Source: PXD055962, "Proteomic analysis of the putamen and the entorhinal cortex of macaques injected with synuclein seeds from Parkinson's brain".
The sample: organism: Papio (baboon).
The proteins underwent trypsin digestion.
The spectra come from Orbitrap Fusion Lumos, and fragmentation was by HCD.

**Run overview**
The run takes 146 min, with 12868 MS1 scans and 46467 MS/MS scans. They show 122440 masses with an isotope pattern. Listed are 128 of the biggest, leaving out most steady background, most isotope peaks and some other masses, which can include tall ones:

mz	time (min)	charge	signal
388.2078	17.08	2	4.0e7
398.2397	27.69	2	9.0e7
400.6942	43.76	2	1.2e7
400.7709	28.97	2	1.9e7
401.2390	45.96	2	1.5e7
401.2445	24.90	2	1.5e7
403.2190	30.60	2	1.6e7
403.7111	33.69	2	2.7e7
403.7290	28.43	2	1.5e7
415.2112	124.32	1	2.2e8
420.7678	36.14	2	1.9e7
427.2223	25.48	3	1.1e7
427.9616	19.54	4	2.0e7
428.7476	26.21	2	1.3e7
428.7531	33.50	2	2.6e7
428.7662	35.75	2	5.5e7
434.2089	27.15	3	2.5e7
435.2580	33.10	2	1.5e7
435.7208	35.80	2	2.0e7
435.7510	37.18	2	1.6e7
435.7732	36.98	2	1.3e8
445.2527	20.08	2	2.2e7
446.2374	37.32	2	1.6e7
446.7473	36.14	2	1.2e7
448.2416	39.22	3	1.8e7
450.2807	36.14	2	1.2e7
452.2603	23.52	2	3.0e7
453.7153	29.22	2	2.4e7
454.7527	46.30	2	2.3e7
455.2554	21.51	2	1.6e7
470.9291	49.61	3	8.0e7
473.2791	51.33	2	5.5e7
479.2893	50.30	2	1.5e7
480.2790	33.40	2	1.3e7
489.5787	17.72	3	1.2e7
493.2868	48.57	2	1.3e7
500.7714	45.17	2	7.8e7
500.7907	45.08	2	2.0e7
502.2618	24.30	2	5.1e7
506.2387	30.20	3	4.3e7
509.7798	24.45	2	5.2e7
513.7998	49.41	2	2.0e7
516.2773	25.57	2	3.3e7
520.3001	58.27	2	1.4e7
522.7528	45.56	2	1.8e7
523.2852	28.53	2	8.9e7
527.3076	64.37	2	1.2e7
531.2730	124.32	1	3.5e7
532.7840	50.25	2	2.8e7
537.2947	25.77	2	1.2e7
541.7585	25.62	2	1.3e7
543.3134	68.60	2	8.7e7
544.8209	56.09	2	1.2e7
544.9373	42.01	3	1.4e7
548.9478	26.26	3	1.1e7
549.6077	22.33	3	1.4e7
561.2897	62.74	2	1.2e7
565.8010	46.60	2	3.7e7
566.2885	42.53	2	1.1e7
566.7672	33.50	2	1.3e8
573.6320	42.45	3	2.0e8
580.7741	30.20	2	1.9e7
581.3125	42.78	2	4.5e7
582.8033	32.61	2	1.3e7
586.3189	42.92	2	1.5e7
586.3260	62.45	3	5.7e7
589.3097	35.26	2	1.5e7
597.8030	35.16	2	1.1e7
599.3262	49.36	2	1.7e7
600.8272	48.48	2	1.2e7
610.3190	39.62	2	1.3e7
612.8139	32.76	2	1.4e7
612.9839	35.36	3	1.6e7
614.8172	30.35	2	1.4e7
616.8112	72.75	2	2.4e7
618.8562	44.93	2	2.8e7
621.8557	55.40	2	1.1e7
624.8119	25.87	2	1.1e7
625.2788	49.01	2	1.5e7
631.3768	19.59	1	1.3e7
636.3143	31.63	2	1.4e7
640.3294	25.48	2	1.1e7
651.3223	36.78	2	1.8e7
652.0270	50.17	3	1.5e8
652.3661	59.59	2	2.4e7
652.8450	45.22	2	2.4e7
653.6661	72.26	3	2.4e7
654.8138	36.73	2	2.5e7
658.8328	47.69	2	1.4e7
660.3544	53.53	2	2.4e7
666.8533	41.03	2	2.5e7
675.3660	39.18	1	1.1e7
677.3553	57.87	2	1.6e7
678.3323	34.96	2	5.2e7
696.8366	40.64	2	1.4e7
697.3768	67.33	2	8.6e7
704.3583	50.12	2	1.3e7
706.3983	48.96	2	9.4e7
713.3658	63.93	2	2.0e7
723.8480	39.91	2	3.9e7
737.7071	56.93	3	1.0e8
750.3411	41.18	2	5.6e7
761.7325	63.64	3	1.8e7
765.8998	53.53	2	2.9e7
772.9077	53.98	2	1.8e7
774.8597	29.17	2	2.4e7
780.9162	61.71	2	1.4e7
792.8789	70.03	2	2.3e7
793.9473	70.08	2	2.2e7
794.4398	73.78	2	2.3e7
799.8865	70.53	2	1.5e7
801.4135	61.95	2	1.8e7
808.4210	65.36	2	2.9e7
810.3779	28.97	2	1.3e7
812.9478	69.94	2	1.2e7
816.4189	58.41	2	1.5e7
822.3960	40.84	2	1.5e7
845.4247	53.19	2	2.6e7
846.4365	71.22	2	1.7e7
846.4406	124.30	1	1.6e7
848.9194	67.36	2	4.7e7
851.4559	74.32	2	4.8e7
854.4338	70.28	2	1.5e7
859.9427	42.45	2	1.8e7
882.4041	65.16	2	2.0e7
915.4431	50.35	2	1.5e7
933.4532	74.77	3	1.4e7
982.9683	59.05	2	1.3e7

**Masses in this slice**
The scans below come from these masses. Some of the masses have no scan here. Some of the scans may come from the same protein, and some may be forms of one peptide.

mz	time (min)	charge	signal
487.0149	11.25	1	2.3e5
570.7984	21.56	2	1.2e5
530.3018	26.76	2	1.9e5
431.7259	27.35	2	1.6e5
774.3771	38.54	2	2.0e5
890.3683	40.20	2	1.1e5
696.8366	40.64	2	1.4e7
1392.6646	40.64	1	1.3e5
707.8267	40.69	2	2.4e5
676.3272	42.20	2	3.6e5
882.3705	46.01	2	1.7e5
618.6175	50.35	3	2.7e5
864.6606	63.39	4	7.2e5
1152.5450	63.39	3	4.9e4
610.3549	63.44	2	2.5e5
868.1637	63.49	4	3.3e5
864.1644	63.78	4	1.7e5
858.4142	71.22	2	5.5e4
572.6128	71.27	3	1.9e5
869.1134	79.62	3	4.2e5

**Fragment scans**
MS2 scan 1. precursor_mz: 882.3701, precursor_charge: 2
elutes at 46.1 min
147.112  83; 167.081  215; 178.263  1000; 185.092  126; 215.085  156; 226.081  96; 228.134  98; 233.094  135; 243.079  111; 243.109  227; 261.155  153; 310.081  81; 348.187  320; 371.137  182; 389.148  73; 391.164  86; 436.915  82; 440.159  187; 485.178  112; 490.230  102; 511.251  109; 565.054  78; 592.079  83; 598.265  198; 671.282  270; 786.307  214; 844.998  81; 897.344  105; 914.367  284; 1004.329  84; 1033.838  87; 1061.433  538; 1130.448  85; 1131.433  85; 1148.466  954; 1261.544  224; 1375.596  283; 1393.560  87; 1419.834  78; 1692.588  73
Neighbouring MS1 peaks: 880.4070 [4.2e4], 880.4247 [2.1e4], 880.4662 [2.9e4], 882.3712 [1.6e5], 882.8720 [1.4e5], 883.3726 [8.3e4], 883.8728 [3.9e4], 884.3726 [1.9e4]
Fragment matches:
  147.112 y1 +K
  261.155 y2 +N
  348.187 y3 +S
  511.251 y4 +Y
  671.282 y5 +C[Carbamidomethyl]
  786.307 y6 +D
  914.367 y7 +Q
  1061.433 y8 +F
  1148.466 y9 +S
  1261.544 y10 +L
  1375.596 y11 +N
  389.148 b3 +EMQ
  897.344 y7-NH3
  1130.448 y9-H2O
  1131.433 y9-NH3
  243.079 b2-H2O
  371.137 b3-H2O
  485.178 b4-H2O
  598.265 b5-H2O
  233.094 a2
  228.134 NL internal
  243.109 QN internal
Call: EMQNLSFQDC[Carbamidomethyl]YSNK
Estimated probability: 99%
From: Enoyl-CoA hydratase, mitochondrial (ECHS1, A0A096NSZ6, Papio anubis)

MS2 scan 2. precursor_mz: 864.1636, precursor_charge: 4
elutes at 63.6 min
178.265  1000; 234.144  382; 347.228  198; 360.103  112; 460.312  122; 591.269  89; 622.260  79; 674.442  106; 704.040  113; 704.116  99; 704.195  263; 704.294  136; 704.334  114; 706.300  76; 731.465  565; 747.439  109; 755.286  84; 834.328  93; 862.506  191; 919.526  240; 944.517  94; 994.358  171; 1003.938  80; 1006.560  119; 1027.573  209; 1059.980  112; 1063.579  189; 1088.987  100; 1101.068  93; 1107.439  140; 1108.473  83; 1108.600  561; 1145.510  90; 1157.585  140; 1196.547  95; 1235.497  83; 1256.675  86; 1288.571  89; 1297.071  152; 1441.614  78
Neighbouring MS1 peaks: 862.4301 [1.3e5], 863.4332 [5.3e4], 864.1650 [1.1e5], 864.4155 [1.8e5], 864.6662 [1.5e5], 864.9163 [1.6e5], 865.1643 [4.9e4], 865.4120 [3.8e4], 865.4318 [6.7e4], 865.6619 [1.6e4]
Fragment matches:
  234.144 y2 +SK
  347.228 y3 +I
  460.312 y4 +L
  674.442 y6 +TL
  731.465 y7 +G
  862.506 y8 +M
  919.526 y9 +G
  1006.560 y10 +S
  1063.579 y11 +G
  834.328 b7
  994.358 b8 +C[Carbamidomethyl]
  1107.439 b9 +L
  1235.497 b10 +Q
  1059.980 b18^2+
  1145.510 b21^2+ +GGG
  1101.068 y23-H2O^2+
Call: KEAESC[Carbamidomethyl]D[Methyl]C[Carbamidomethyl]LQGFQLTHSLGGGTGSGMGTLLISK
Estimated probability: 10%
Next best: KE[Methyl]AESC[Carbamidomethyl]DC[Carbamidomethyl]LQGFQLTHSLGGGTGSGMGTLLISK 10%; KEAE[Methyl]SC[Carbamidomethyl]DC[Carbamidomethyl]LQGFQLTHSLGGGTGSGMGTLLISK 10%; another sequence or form 70%
From: Tubulin beta chain (TUBB4B, A0A2I3LVF9, Papio anubis), if the peptide is right

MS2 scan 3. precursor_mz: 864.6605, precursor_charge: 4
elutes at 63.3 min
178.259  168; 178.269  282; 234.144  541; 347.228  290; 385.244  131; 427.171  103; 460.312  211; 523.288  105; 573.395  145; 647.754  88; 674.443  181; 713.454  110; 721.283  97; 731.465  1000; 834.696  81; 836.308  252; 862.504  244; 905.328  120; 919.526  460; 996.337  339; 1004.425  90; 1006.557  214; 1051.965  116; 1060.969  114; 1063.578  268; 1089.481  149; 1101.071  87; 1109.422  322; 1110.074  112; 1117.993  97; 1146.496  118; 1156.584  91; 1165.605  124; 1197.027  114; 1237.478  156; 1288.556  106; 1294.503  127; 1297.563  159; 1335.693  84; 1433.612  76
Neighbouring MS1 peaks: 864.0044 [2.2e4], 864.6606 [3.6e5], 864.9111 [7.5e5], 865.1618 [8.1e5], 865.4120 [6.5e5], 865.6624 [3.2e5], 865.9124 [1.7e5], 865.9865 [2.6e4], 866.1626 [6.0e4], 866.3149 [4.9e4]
Fragment matches:
  234.144 y2 +SK
  347.228 y3 +I
  460.312 y4 +L
  573.395 y5 +L
  674.443 y6 +T
  731.465 y7 +G
  862.504 y8 +M
  919.526 y9 +G
  1006.557 y10 +S
  1063.578 y11 +G
  1335.693 y15
  1110.074 y23^2+
  721.283 b6
  836.308 b7 +D
  996.337 b8 +C[Carbamidomethyl]
  1109.422 b9 +L
  1237.478 b10 +Q
  1294.503 b11 +G
  647.754 b11^2+
  1004.425 b17^2+
  1060.969 b18^2+ +L
  1089.481 b19^2+ +G
  1117.993 b20^2+ +G
  1146.496 b21^2+ +G
  1197.027 b22^2+ +T
  1297.563 b25^2+ +GSG
  713.454 y7-H2O
  523.288 y11-H2O^2+
  1101.071 y23-H2O^2+
  1051.965 b18-H2O^2+
  1288.556 b25-H2O^2+
  1433.612 b28-NH3^2+
  385.244 GTLL internal
Call: KESESC[Carbamidomethyl]DC[Carbamidomethyl]LQGFQLTHSLGGGTGSGMGTLLISK
Estimated probability: 99%
From: a variant or close relative of Tubulin beta chain (TUBB4B, A0A2I3LVF9, Papio anubis)

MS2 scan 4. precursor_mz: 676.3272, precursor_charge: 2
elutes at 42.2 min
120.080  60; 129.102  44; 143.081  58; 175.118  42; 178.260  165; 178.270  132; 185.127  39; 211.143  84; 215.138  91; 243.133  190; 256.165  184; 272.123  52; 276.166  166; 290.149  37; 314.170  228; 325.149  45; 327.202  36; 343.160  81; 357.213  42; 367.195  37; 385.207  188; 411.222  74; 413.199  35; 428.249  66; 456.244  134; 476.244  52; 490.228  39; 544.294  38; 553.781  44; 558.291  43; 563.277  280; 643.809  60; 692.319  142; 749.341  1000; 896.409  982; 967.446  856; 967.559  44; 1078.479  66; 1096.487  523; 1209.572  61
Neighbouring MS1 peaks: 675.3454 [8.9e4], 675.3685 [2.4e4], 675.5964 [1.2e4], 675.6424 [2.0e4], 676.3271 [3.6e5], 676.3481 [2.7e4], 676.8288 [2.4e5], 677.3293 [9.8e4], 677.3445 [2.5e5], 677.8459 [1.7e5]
Fragment matches:
  175.118 y1 +R
  276.166 y2 +T
  476.244 y4 +AE
  563.277 y5 +S
  692.319 y6 +E
  749.341 y7 +G
  896.409 y8 +F
  967.446 y9 +A
  1096.487 y10 +E
  1209.572 y11 +L
  143.081 b2 +AA
  256.165 b3 +L
  385.207 b4 +E
  456.244 b5 +A
  1078.479 y10-H2O
  367.195 b4-H2O
  357.213 a4
  428.249 a5
  185.127 AL internal
  215.138 LE-CO internal
  243.133 LE internal
  314.170 ALE internal
  120.080 Imm-F
Call: AALEAFGESAETR
Estimated probability: 99%
From: Tubulin-specific chaperone D (TBCD, A0A096NTQ7, Papio anubis)

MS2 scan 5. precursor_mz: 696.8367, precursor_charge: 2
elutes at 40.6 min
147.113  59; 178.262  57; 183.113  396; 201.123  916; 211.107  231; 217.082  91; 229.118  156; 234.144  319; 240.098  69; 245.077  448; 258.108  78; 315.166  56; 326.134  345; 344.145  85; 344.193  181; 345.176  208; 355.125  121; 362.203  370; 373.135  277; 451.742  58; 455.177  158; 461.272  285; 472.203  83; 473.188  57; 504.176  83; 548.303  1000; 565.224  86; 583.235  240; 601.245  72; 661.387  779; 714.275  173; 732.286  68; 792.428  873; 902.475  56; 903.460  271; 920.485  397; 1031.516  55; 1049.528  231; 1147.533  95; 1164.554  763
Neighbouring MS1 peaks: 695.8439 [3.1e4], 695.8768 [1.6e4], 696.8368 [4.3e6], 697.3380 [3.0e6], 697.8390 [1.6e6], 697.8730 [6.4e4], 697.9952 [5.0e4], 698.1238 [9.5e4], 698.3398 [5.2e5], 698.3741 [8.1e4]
Fragment matches:
  147.113 y1 +K
  234.144 y2 +S
  362.203 y3 +Q
  461.272 y4 +V
  548.303 y5 +S
  661.387 y6 +L
  792.428 y7 +M
  920.485 y8 +Q
  1049.528 y9 +E
  1164.554 y10 +D
  229.118 b2 +EV
  344.145 b3 +D
  473.188 b4 +E
  601.245 b5 +Q
  732.286 b6 +M
  344.193 y3-H2O
  345.176 y3-NH3
  902.475 y8-H2O
  903.460 y8-NH3
  451.742 y8-H2O^2+
  1031.516 y9-H2O
  1147.533 y10-NH3
  211.107 b2-H2O
  326.134 b3-H2O
  455.177 b4-H2O
  583.235 b5-H2O
  714.275 b6-H2O
  201.123 a2
  217.082 DE-CO internal
  240.098 EQ-H2O internal
  245.077 DE internal
  258.108 EQ internal
  315.166 SVQ internal
  355.125 DEQ-H2O internal
  373.135 DEQ internal
  472.203 VDEQ internal
  504.176 DEQM internal
Call: EVDEQMLSVQSK
Estimated probability: 99%
From: a variant or close relative of Tubulin beta chain (TUBB4B, A0A2I3LVF9, Papio anubis)

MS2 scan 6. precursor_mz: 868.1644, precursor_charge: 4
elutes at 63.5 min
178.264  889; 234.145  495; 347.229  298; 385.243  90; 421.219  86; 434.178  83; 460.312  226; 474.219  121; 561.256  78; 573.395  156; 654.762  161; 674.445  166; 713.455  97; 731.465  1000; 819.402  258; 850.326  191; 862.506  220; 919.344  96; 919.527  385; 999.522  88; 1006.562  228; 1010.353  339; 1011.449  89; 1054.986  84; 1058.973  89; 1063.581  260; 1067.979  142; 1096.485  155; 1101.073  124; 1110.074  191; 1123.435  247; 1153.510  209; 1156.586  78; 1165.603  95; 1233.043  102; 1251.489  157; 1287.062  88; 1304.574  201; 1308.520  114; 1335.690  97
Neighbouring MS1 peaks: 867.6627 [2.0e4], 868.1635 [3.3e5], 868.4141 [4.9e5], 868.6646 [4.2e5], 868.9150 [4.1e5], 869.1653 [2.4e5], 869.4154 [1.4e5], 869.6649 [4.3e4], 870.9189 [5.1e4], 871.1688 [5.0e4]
Against scan 3, this peptide measures about 14.02 Da heavier. Shared peaks include that scan's y6, y7, y8, y9, y10, y11, y15 and y23^2+. Moved by the same mass: scan 3's b7 to 850.326, b8 to 1010.353, b9 to 1123.435, b10 to 1251.489, b11 to 1308.520.
Fragment matches:
  234.145 y2 +SK
  347.229 y3 +I
  460.312 y4 +L
  573.395 y5 +L
  674.445 y6 +T
  731.465 y7 +G
  862.506 y8 +M
  919.527 y9 +G
  1006.562 y10 +S
  1063.581 y11 +G
  1335.690 y15
  1110.074 y23^2+
  474.219 b4
  561.256 b5 +S
  850.326 b7 +C[Propionamide]D
  1010.353 b8 +C[Carbamidomethyl]
  1123.435 b9 +L
  1251.489 b10 +Q
  1308.520 b11 +G
  654.762 b11^2+
  1067.979 b18^2+
  1096.485 b19^2+ +G
  1153.510 b21^2+ +GG
  1304.574 b25^2+
  713.455 y7-H2O
  999.522 y21-NH3^2+
  1101.073 y23-H2O^2+
  1165.603 y24-NH3^2+
  1058.973 b18-H2O^2+
  385.243 GTLL internal
Call: KESESC[Propionamide]DC[Carbamidomethyl]LQGFQLTHSLGGGTGSGMGTLLISK
Estimated probability: 70%
Next best: another sequence or form 30%
From: a variant or close relative of Tubulin beta chain (TUBB4B, A0A2I3LVF9, Papio anubis), if the peptide is right

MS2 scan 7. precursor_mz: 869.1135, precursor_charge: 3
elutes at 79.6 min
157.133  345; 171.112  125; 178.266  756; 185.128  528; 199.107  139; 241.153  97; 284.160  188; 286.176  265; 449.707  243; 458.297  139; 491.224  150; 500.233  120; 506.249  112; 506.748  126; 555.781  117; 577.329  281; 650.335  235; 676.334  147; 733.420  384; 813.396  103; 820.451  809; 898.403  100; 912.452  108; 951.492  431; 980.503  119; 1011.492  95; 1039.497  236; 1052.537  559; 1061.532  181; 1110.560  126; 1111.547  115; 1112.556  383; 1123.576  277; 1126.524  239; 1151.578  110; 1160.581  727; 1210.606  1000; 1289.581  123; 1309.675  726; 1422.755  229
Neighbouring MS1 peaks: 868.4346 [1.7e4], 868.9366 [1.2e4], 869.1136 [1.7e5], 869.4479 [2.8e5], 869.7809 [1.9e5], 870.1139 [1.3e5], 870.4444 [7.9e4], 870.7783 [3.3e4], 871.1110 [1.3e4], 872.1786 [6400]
Fragment matches:
  577.329 y5
  733.420 y7 +GV
  820.451 y8 +S
  951.492 y9 +M
  1052.537 y10 +T
  1123.576 y11 +A
  1210.606 y12 +S
  1309.675 y13 +V
  1422.755 y14 +L
  1061.532 y20^2+
  1160.581 y22^2+ +PT
  185.128 b2 +LA
  286.176 b3 +T
  1151.578 y22-H2O^2+
  157.133 a2
  171.112 TP-CO internal
  199.107 TP internal
Call: LATPTYGDLNHLVSATMSGVTTSLR
Estimated probability: 99%
From: a variant or close relative of Tubulin beta chain (TUBB4B, A0A2I3LVF9, Papio anubis)
Probably co-isolated: STLINSLFLTDLYSPEYPGPSHR/3 at m/z 869.77, with y6 650.335, y7 813.396, y9 1039.497, y10 1126.524, y11 1289.581

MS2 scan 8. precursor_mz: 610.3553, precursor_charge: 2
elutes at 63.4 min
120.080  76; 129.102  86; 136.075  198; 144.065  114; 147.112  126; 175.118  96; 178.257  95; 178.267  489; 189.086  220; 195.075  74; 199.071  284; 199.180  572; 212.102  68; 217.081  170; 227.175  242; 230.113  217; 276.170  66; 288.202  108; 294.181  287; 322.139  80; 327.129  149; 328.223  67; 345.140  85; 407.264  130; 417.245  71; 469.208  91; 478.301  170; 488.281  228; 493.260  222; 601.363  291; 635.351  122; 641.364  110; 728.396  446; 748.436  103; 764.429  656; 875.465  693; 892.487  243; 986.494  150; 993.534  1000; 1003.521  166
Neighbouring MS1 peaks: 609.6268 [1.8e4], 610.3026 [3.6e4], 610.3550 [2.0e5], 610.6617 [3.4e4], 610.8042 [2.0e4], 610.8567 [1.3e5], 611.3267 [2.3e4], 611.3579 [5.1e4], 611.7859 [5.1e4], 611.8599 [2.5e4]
Fragment matches:
  175.118 y1 +R
  288.202 y2 +L
  417.245 y3 +E
  488.281 y4 +A
  601.363 y5 +L
  764.429 y6 +Y
  892.487 y7 +Q
  993.534 y8 +T
  227.175 b2 +LI
  328.223 b3 +T
  875.465 y7-NH3
  199.180 a2
  212.102 TQ-H2O internal
  230.113 TQ internal
  136.075 Imm-Y
Call: LITQYLAELR
Estimated probability: 99%
From: Tubulin-specific chaperone D (TBCD, A0A096NTQ7, Papio anubis)
Probably co-isolated: DTQFSYAIFK/2 at m/z 610.30, with y1 147.112, b2 217.081, y2 294.181, b3 345.140, y3 407.264, y4 478.301, y5 641.364, y6 728.396, y8 1003.521

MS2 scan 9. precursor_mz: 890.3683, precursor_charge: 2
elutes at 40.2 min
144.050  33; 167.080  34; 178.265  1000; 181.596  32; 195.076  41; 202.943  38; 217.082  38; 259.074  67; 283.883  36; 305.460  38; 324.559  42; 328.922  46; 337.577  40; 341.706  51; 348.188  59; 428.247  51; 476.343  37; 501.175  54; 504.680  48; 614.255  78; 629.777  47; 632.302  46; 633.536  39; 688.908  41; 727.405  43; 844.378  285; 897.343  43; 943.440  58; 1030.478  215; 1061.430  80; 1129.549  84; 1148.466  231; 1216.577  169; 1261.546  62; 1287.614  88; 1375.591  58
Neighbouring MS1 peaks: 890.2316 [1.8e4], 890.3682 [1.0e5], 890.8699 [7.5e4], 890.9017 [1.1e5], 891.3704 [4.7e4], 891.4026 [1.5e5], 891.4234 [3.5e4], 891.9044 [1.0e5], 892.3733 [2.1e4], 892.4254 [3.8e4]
Relative to scan 1, the neutral mass is about 16.00 Da heavier. Shared peaks include scan 1's y3, y8, y9, y10 and y11.
Fragment matches:
  348.188 y3 +SNK
  1061.430 y8
  1148.466 y9 +S
  1261.546 y10 +L
  1375.591 y11 +N
  897.343 y7-NH3
  259.074 b2-H2O
  501.175 b4-H2O
  614.255 b5-H2O
Call: EM[Oxidation]QNLSFQDC[Carbamidomethyl]YSNK
Estimated probability: 90%
From: Enoyl-CoA hydratase, mitochondrial (ECHS1, A0A096NSZ6, Papio anubis)
Probably co-isolated: TDYNASVSVPDSSGPER/2 at m/z 890.90, with b2 217.082, y6 632.302, y8 844.378, y9 943.440, y10 1030.478, y11 1129.549, y12 1216.577, y13 1287.614

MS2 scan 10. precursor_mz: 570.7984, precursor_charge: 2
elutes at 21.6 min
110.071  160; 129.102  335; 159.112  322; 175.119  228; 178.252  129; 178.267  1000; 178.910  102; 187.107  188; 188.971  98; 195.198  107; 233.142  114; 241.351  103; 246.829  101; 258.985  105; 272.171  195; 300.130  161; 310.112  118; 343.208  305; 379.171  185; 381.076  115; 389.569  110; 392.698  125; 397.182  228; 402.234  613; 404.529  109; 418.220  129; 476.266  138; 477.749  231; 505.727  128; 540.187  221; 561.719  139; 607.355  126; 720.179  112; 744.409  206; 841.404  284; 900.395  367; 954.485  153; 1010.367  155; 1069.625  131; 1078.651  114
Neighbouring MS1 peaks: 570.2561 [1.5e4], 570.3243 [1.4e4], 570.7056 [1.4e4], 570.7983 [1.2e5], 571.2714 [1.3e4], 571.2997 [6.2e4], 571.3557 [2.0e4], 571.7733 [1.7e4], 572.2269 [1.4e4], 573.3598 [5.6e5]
Fragment matches:
  300.130 y3 +HGS
  397.182 y4 +P
  392.698 y7^2+ +HLH
  841.404 y8 +G
  954.485 y9 +I
  477.749 y9^2+
  187.107 b2 +SV
  607.355 b6
  744.409 b7 +H
  379.171 y4-H2O
  159.112 a2
  110.071 Imm-H
Call: SVIGHLHPHGS
Estimated probability: 99%
From: Isocitrate dehydrogenase [NAD] subunit, mitochondrial (IDH3B, A0A2I3MNR4, Papio anubis)

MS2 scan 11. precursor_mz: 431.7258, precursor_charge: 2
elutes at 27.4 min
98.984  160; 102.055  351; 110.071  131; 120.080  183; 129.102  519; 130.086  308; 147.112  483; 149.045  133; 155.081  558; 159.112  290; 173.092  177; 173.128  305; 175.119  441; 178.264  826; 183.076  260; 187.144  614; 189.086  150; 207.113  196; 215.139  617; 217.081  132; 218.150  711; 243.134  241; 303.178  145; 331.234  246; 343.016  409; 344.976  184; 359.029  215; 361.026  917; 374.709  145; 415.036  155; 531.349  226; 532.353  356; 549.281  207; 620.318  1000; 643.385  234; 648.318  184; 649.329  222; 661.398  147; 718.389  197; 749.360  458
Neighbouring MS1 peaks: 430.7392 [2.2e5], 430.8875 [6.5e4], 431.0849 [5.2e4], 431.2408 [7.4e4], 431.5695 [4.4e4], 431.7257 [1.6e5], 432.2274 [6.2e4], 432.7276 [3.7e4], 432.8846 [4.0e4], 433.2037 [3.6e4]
Fragment matches:
  175.119 y1 +R
  549.281 y4 +SLC[Propionamide]
  620.318 y5 +A
  749.360 y6 +E
  243.134 b2 +IE
  215.139 a2
  102.055 Imm-E
Call: IEASLC[Propionamide]R
Estimated probability: 70%
Next best: another sequence or form 30%
From: Guanine nucleotide-binding protein subunit gamma (GNG3, A0A8I5NPT8, Papio anubis), if the peptide is right

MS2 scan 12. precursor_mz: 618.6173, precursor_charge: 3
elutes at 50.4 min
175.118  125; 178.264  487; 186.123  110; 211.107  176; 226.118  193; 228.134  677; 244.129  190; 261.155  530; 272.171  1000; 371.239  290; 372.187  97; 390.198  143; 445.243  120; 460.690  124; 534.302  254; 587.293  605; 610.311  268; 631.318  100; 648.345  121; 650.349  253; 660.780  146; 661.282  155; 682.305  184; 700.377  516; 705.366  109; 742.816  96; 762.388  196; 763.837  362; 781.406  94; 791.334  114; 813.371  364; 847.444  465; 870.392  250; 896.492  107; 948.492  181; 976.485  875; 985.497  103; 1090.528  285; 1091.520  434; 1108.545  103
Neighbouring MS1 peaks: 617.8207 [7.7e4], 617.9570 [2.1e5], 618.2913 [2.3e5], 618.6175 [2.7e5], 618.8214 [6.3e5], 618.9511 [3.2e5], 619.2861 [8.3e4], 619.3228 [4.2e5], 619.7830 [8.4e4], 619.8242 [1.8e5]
Fragment matches:
  175.118 y1 +R
  272.171 y2 +P
  371.239 y3 +V
  186.123 y3^2+
  534.302 y4 +Y
  648.345 y5 +N
  705.366 y6 +G
  762.388 y7 +G
  228.134 b2 +IN
  631.318 y5-NH3
  211.107 b2-NH3
Call: INVYYNEATGGNYVPR + an aluminium ion in place of three protons (+23.958 Da) (site open)
Estimated probability: 90%
From: a variant or close relative of Tubulin beta chain (TUBB4B, A0A2I3LVF9, Papio anubis)

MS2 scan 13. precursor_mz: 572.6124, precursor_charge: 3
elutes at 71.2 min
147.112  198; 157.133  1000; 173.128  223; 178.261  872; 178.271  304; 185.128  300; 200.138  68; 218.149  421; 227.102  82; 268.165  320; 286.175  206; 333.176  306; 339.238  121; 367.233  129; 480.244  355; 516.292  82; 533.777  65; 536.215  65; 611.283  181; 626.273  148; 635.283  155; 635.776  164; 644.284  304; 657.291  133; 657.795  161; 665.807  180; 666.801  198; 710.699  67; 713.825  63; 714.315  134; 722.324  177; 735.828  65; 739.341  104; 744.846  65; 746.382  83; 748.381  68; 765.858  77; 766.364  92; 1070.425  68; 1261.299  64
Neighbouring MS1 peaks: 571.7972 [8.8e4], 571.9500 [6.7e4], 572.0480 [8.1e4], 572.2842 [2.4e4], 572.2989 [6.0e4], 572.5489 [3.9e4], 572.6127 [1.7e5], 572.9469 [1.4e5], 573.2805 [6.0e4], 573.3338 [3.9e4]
Fragment matches:
  147.112 y1 +K
  218.149 y2 +A
  333.176 y3 +D
  480.244 y4 +F
  611.283 y5 +M
  739.341 y6 +Q
  185.128 b2 +AL
  286.175 b3 +T
  748.381 b7
  200.138 y2-H2O
  657.291 y11-H2O^2+
  268.165 b3-H2O
  367.233 b4-H2O
  157.133 a2
  657.795 y11-H2O^2+ isotope
Call: ALTVPELTQQMFDAK, carrying an aluminium ion in place of three protons (+23.958 Da) at an undetermined site
Estimated probability: 90%
From: Tubulin beta chain (TUBB4B, A0A2I3LVF9, Papio anubis)

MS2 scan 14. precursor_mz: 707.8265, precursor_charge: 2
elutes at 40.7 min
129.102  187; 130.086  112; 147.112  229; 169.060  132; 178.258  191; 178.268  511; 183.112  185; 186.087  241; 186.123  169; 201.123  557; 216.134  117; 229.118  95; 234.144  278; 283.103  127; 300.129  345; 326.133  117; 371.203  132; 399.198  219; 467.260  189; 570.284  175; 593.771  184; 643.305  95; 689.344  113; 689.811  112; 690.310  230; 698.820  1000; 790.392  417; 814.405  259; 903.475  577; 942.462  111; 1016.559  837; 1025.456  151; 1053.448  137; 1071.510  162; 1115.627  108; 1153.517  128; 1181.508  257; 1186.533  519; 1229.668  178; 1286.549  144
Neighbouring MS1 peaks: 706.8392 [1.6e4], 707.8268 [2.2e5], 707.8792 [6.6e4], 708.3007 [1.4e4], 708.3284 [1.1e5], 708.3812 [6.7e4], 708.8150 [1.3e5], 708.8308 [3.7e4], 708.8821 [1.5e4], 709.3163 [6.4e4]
Fragment matches: none made
Call: unassigned

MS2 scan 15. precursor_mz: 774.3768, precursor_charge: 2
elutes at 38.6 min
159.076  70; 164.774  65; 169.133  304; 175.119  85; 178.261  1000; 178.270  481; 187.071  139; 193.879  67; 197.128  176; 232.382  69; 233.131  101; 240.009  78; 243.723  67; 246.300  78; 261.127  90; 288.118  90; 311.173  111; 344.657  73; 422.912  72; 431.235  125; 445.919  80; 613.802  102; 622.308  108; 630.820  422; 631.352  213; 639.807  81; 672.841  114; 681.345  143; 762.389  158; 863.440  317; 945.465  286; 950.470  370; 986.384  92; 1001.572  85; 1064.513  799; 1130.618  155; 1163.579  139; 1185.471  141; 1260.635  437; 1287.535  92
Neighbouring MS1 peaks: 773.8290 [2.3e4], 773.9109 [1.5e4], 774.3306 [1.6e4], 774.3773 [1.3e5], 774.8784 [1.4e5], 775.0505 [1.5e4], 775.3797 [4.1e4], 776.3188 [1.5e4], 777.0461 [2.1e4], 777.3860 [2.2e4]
Fragment matches:
  175.119 y1 +R
  431.235 y4 +GQA
  631.352 y6 +SI
  762.389 y7 +M
  863.440 y8 +T
  950.470 y9 +S
  1064.513 y10 +N
  1163.579 y11 +V
  1260.635 y12 +P
  630.820 y12^2+
  681.345 y13^2+ +T
  187.071 b2 +GE
  288.118 b3 +T
  622.308 y12-NH3^2+
  159.076 a2
  169.133 PV-CO internal
  197.128 PV internal
  311.173 PVN internal
Call: GETPVNSTMSIGQAR
Estimated probability: 99%
From: Guanine nucleotide-binding protein subunit gamma (GNG3, A0A8I5NPT8, Papio anubis)

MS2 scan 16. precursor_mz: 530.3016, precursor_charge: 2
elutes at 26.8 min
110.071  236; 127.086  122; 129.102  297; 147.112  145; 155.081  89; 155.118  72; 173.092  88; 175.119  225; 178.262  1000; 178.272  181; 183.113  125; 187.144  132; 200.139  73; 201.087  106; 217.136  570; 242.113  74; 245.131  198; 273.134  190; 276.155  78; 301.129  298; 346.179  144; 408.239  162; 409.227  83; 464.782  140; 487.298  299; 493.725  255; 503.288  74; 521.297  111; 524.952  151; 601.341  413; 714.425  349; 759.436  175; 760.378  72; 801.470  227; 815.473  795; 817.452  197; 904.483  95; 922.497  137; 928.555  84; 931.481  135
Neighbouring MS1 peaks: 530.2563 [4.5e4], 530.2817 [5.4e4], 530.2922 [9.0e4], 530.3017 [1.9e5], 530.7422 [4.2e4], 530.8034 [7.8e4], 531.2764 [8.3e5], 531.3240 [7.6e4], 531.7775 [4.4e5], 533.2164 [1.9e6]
Fragment matches:
  175.119 y1 +R
  487.298 y4 +PSK
  601.341 y5 +N
  714.425 y6 +I
  815.473 y7 +T
  408.239 y7^2+
  928.555 y8 +L
  464.782 y8^2+
  245.131 b2 +ML
  346.179 b3 +T
  217.136 a2
  521.297 p-H2O^2+
Call: MLTINPSKR
Estimated probability: 99%
From: calcium/calmodulin-dependent protein kinase (CAMK2A, A0A2I3MCB0, Papio anubis)

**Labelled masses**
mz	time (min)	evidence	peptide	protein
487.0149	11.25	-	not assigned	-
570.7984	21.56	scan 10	SVIGHLHPHGS	IDH3B
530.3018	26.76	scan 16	MLTINPSKR	CAMK2A
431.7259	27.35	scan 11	IEASLC[Propionamide]R (uncertain)	GNG3, if the peptide is right
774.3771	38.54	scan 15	GETPVNSTMSIGQAR	GNG3
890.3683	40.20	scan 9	EM[Oxidation]QNLSFQDC[Carbamidomethyl]YSNK	ECHS1
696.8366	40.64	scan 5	EVDEQMLSVQSK	a variant or close relative of TUBB4B
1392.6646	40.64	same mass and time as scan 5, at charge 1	EVDEQMLSVQSK	a variant or close relative of TUBB4B
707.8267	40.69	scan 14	not assigned	-
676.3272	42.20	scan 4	AALEAFGESAETR	TBCD
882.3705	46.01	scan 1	EMQNLSFQDC[Carbamidomethyl]YSNK	ECHS1
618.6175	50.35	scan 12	INVYYNEATGGNYVPR + an aluminium ion in place of three protons (+23.958 Da) (site open)	a variant or close relative of TUBB4B
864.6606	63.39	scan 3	KESESC[Carbamidomethyl]DC[Carbamidomethyl]LQGFQLTHSLGGGTGSGMGTLLISK	a variant or close relative of TUBB4B
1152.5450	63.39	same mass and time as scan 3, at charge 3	KESESC[Carbamidomethyl]DC[Carbamidomethyl]LQGFQLTHSLGGGTGSGMGTLLISK	a variant or close relative of TUBB4B
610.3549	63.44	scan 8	LITQYLAELR	TBCD
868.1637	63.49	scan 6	KESESC[Propionamide]DC[Carbamidomethyl]LQGFQLTHSLGGGTGSGMGTLLISK (uncertain)	a variant or close relative of TUBB4B, if the peptide is right
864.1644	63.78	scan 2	KEAESC[Carbamidomethyl]D[Methyl]C[Carbamidomethyl]LQGFQLTHSLGGGTGSGMGTLLISK (only a guess)	TUBB4B, if the peptide is right
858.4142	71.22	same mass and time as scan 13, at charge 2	ALTVPELTQQMFDAK with an aluminium ion in place of three protons (+23.958 Da) (unlocalised)	TUBB4B
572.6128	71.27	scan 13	ALTVPELTQQMFDAK with an aluminium ion in place of three protons (+23.958 Da) (unlocalised)	TUBB4B
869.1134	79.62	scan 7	LATPTYGDLNHLVSATMSGVTTSLR	a variant or close relative of TUBB4B

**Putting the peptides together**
- Scans 3, 5, 7, 12 and 13: 5 peptides of Tubulin beta chain (TUBB4B, A0A2I3LVF9, Papio anubis) or of its close relatives. Scans 2 and 6 may belong here too.
- Scans 4 and 8: 2 peptides of Tubulin-specific chaperone D (TBCD, A0A096NTQ7, Papio anubis). These scans cover residues 25-37 and 756-765 of its 1255 residues.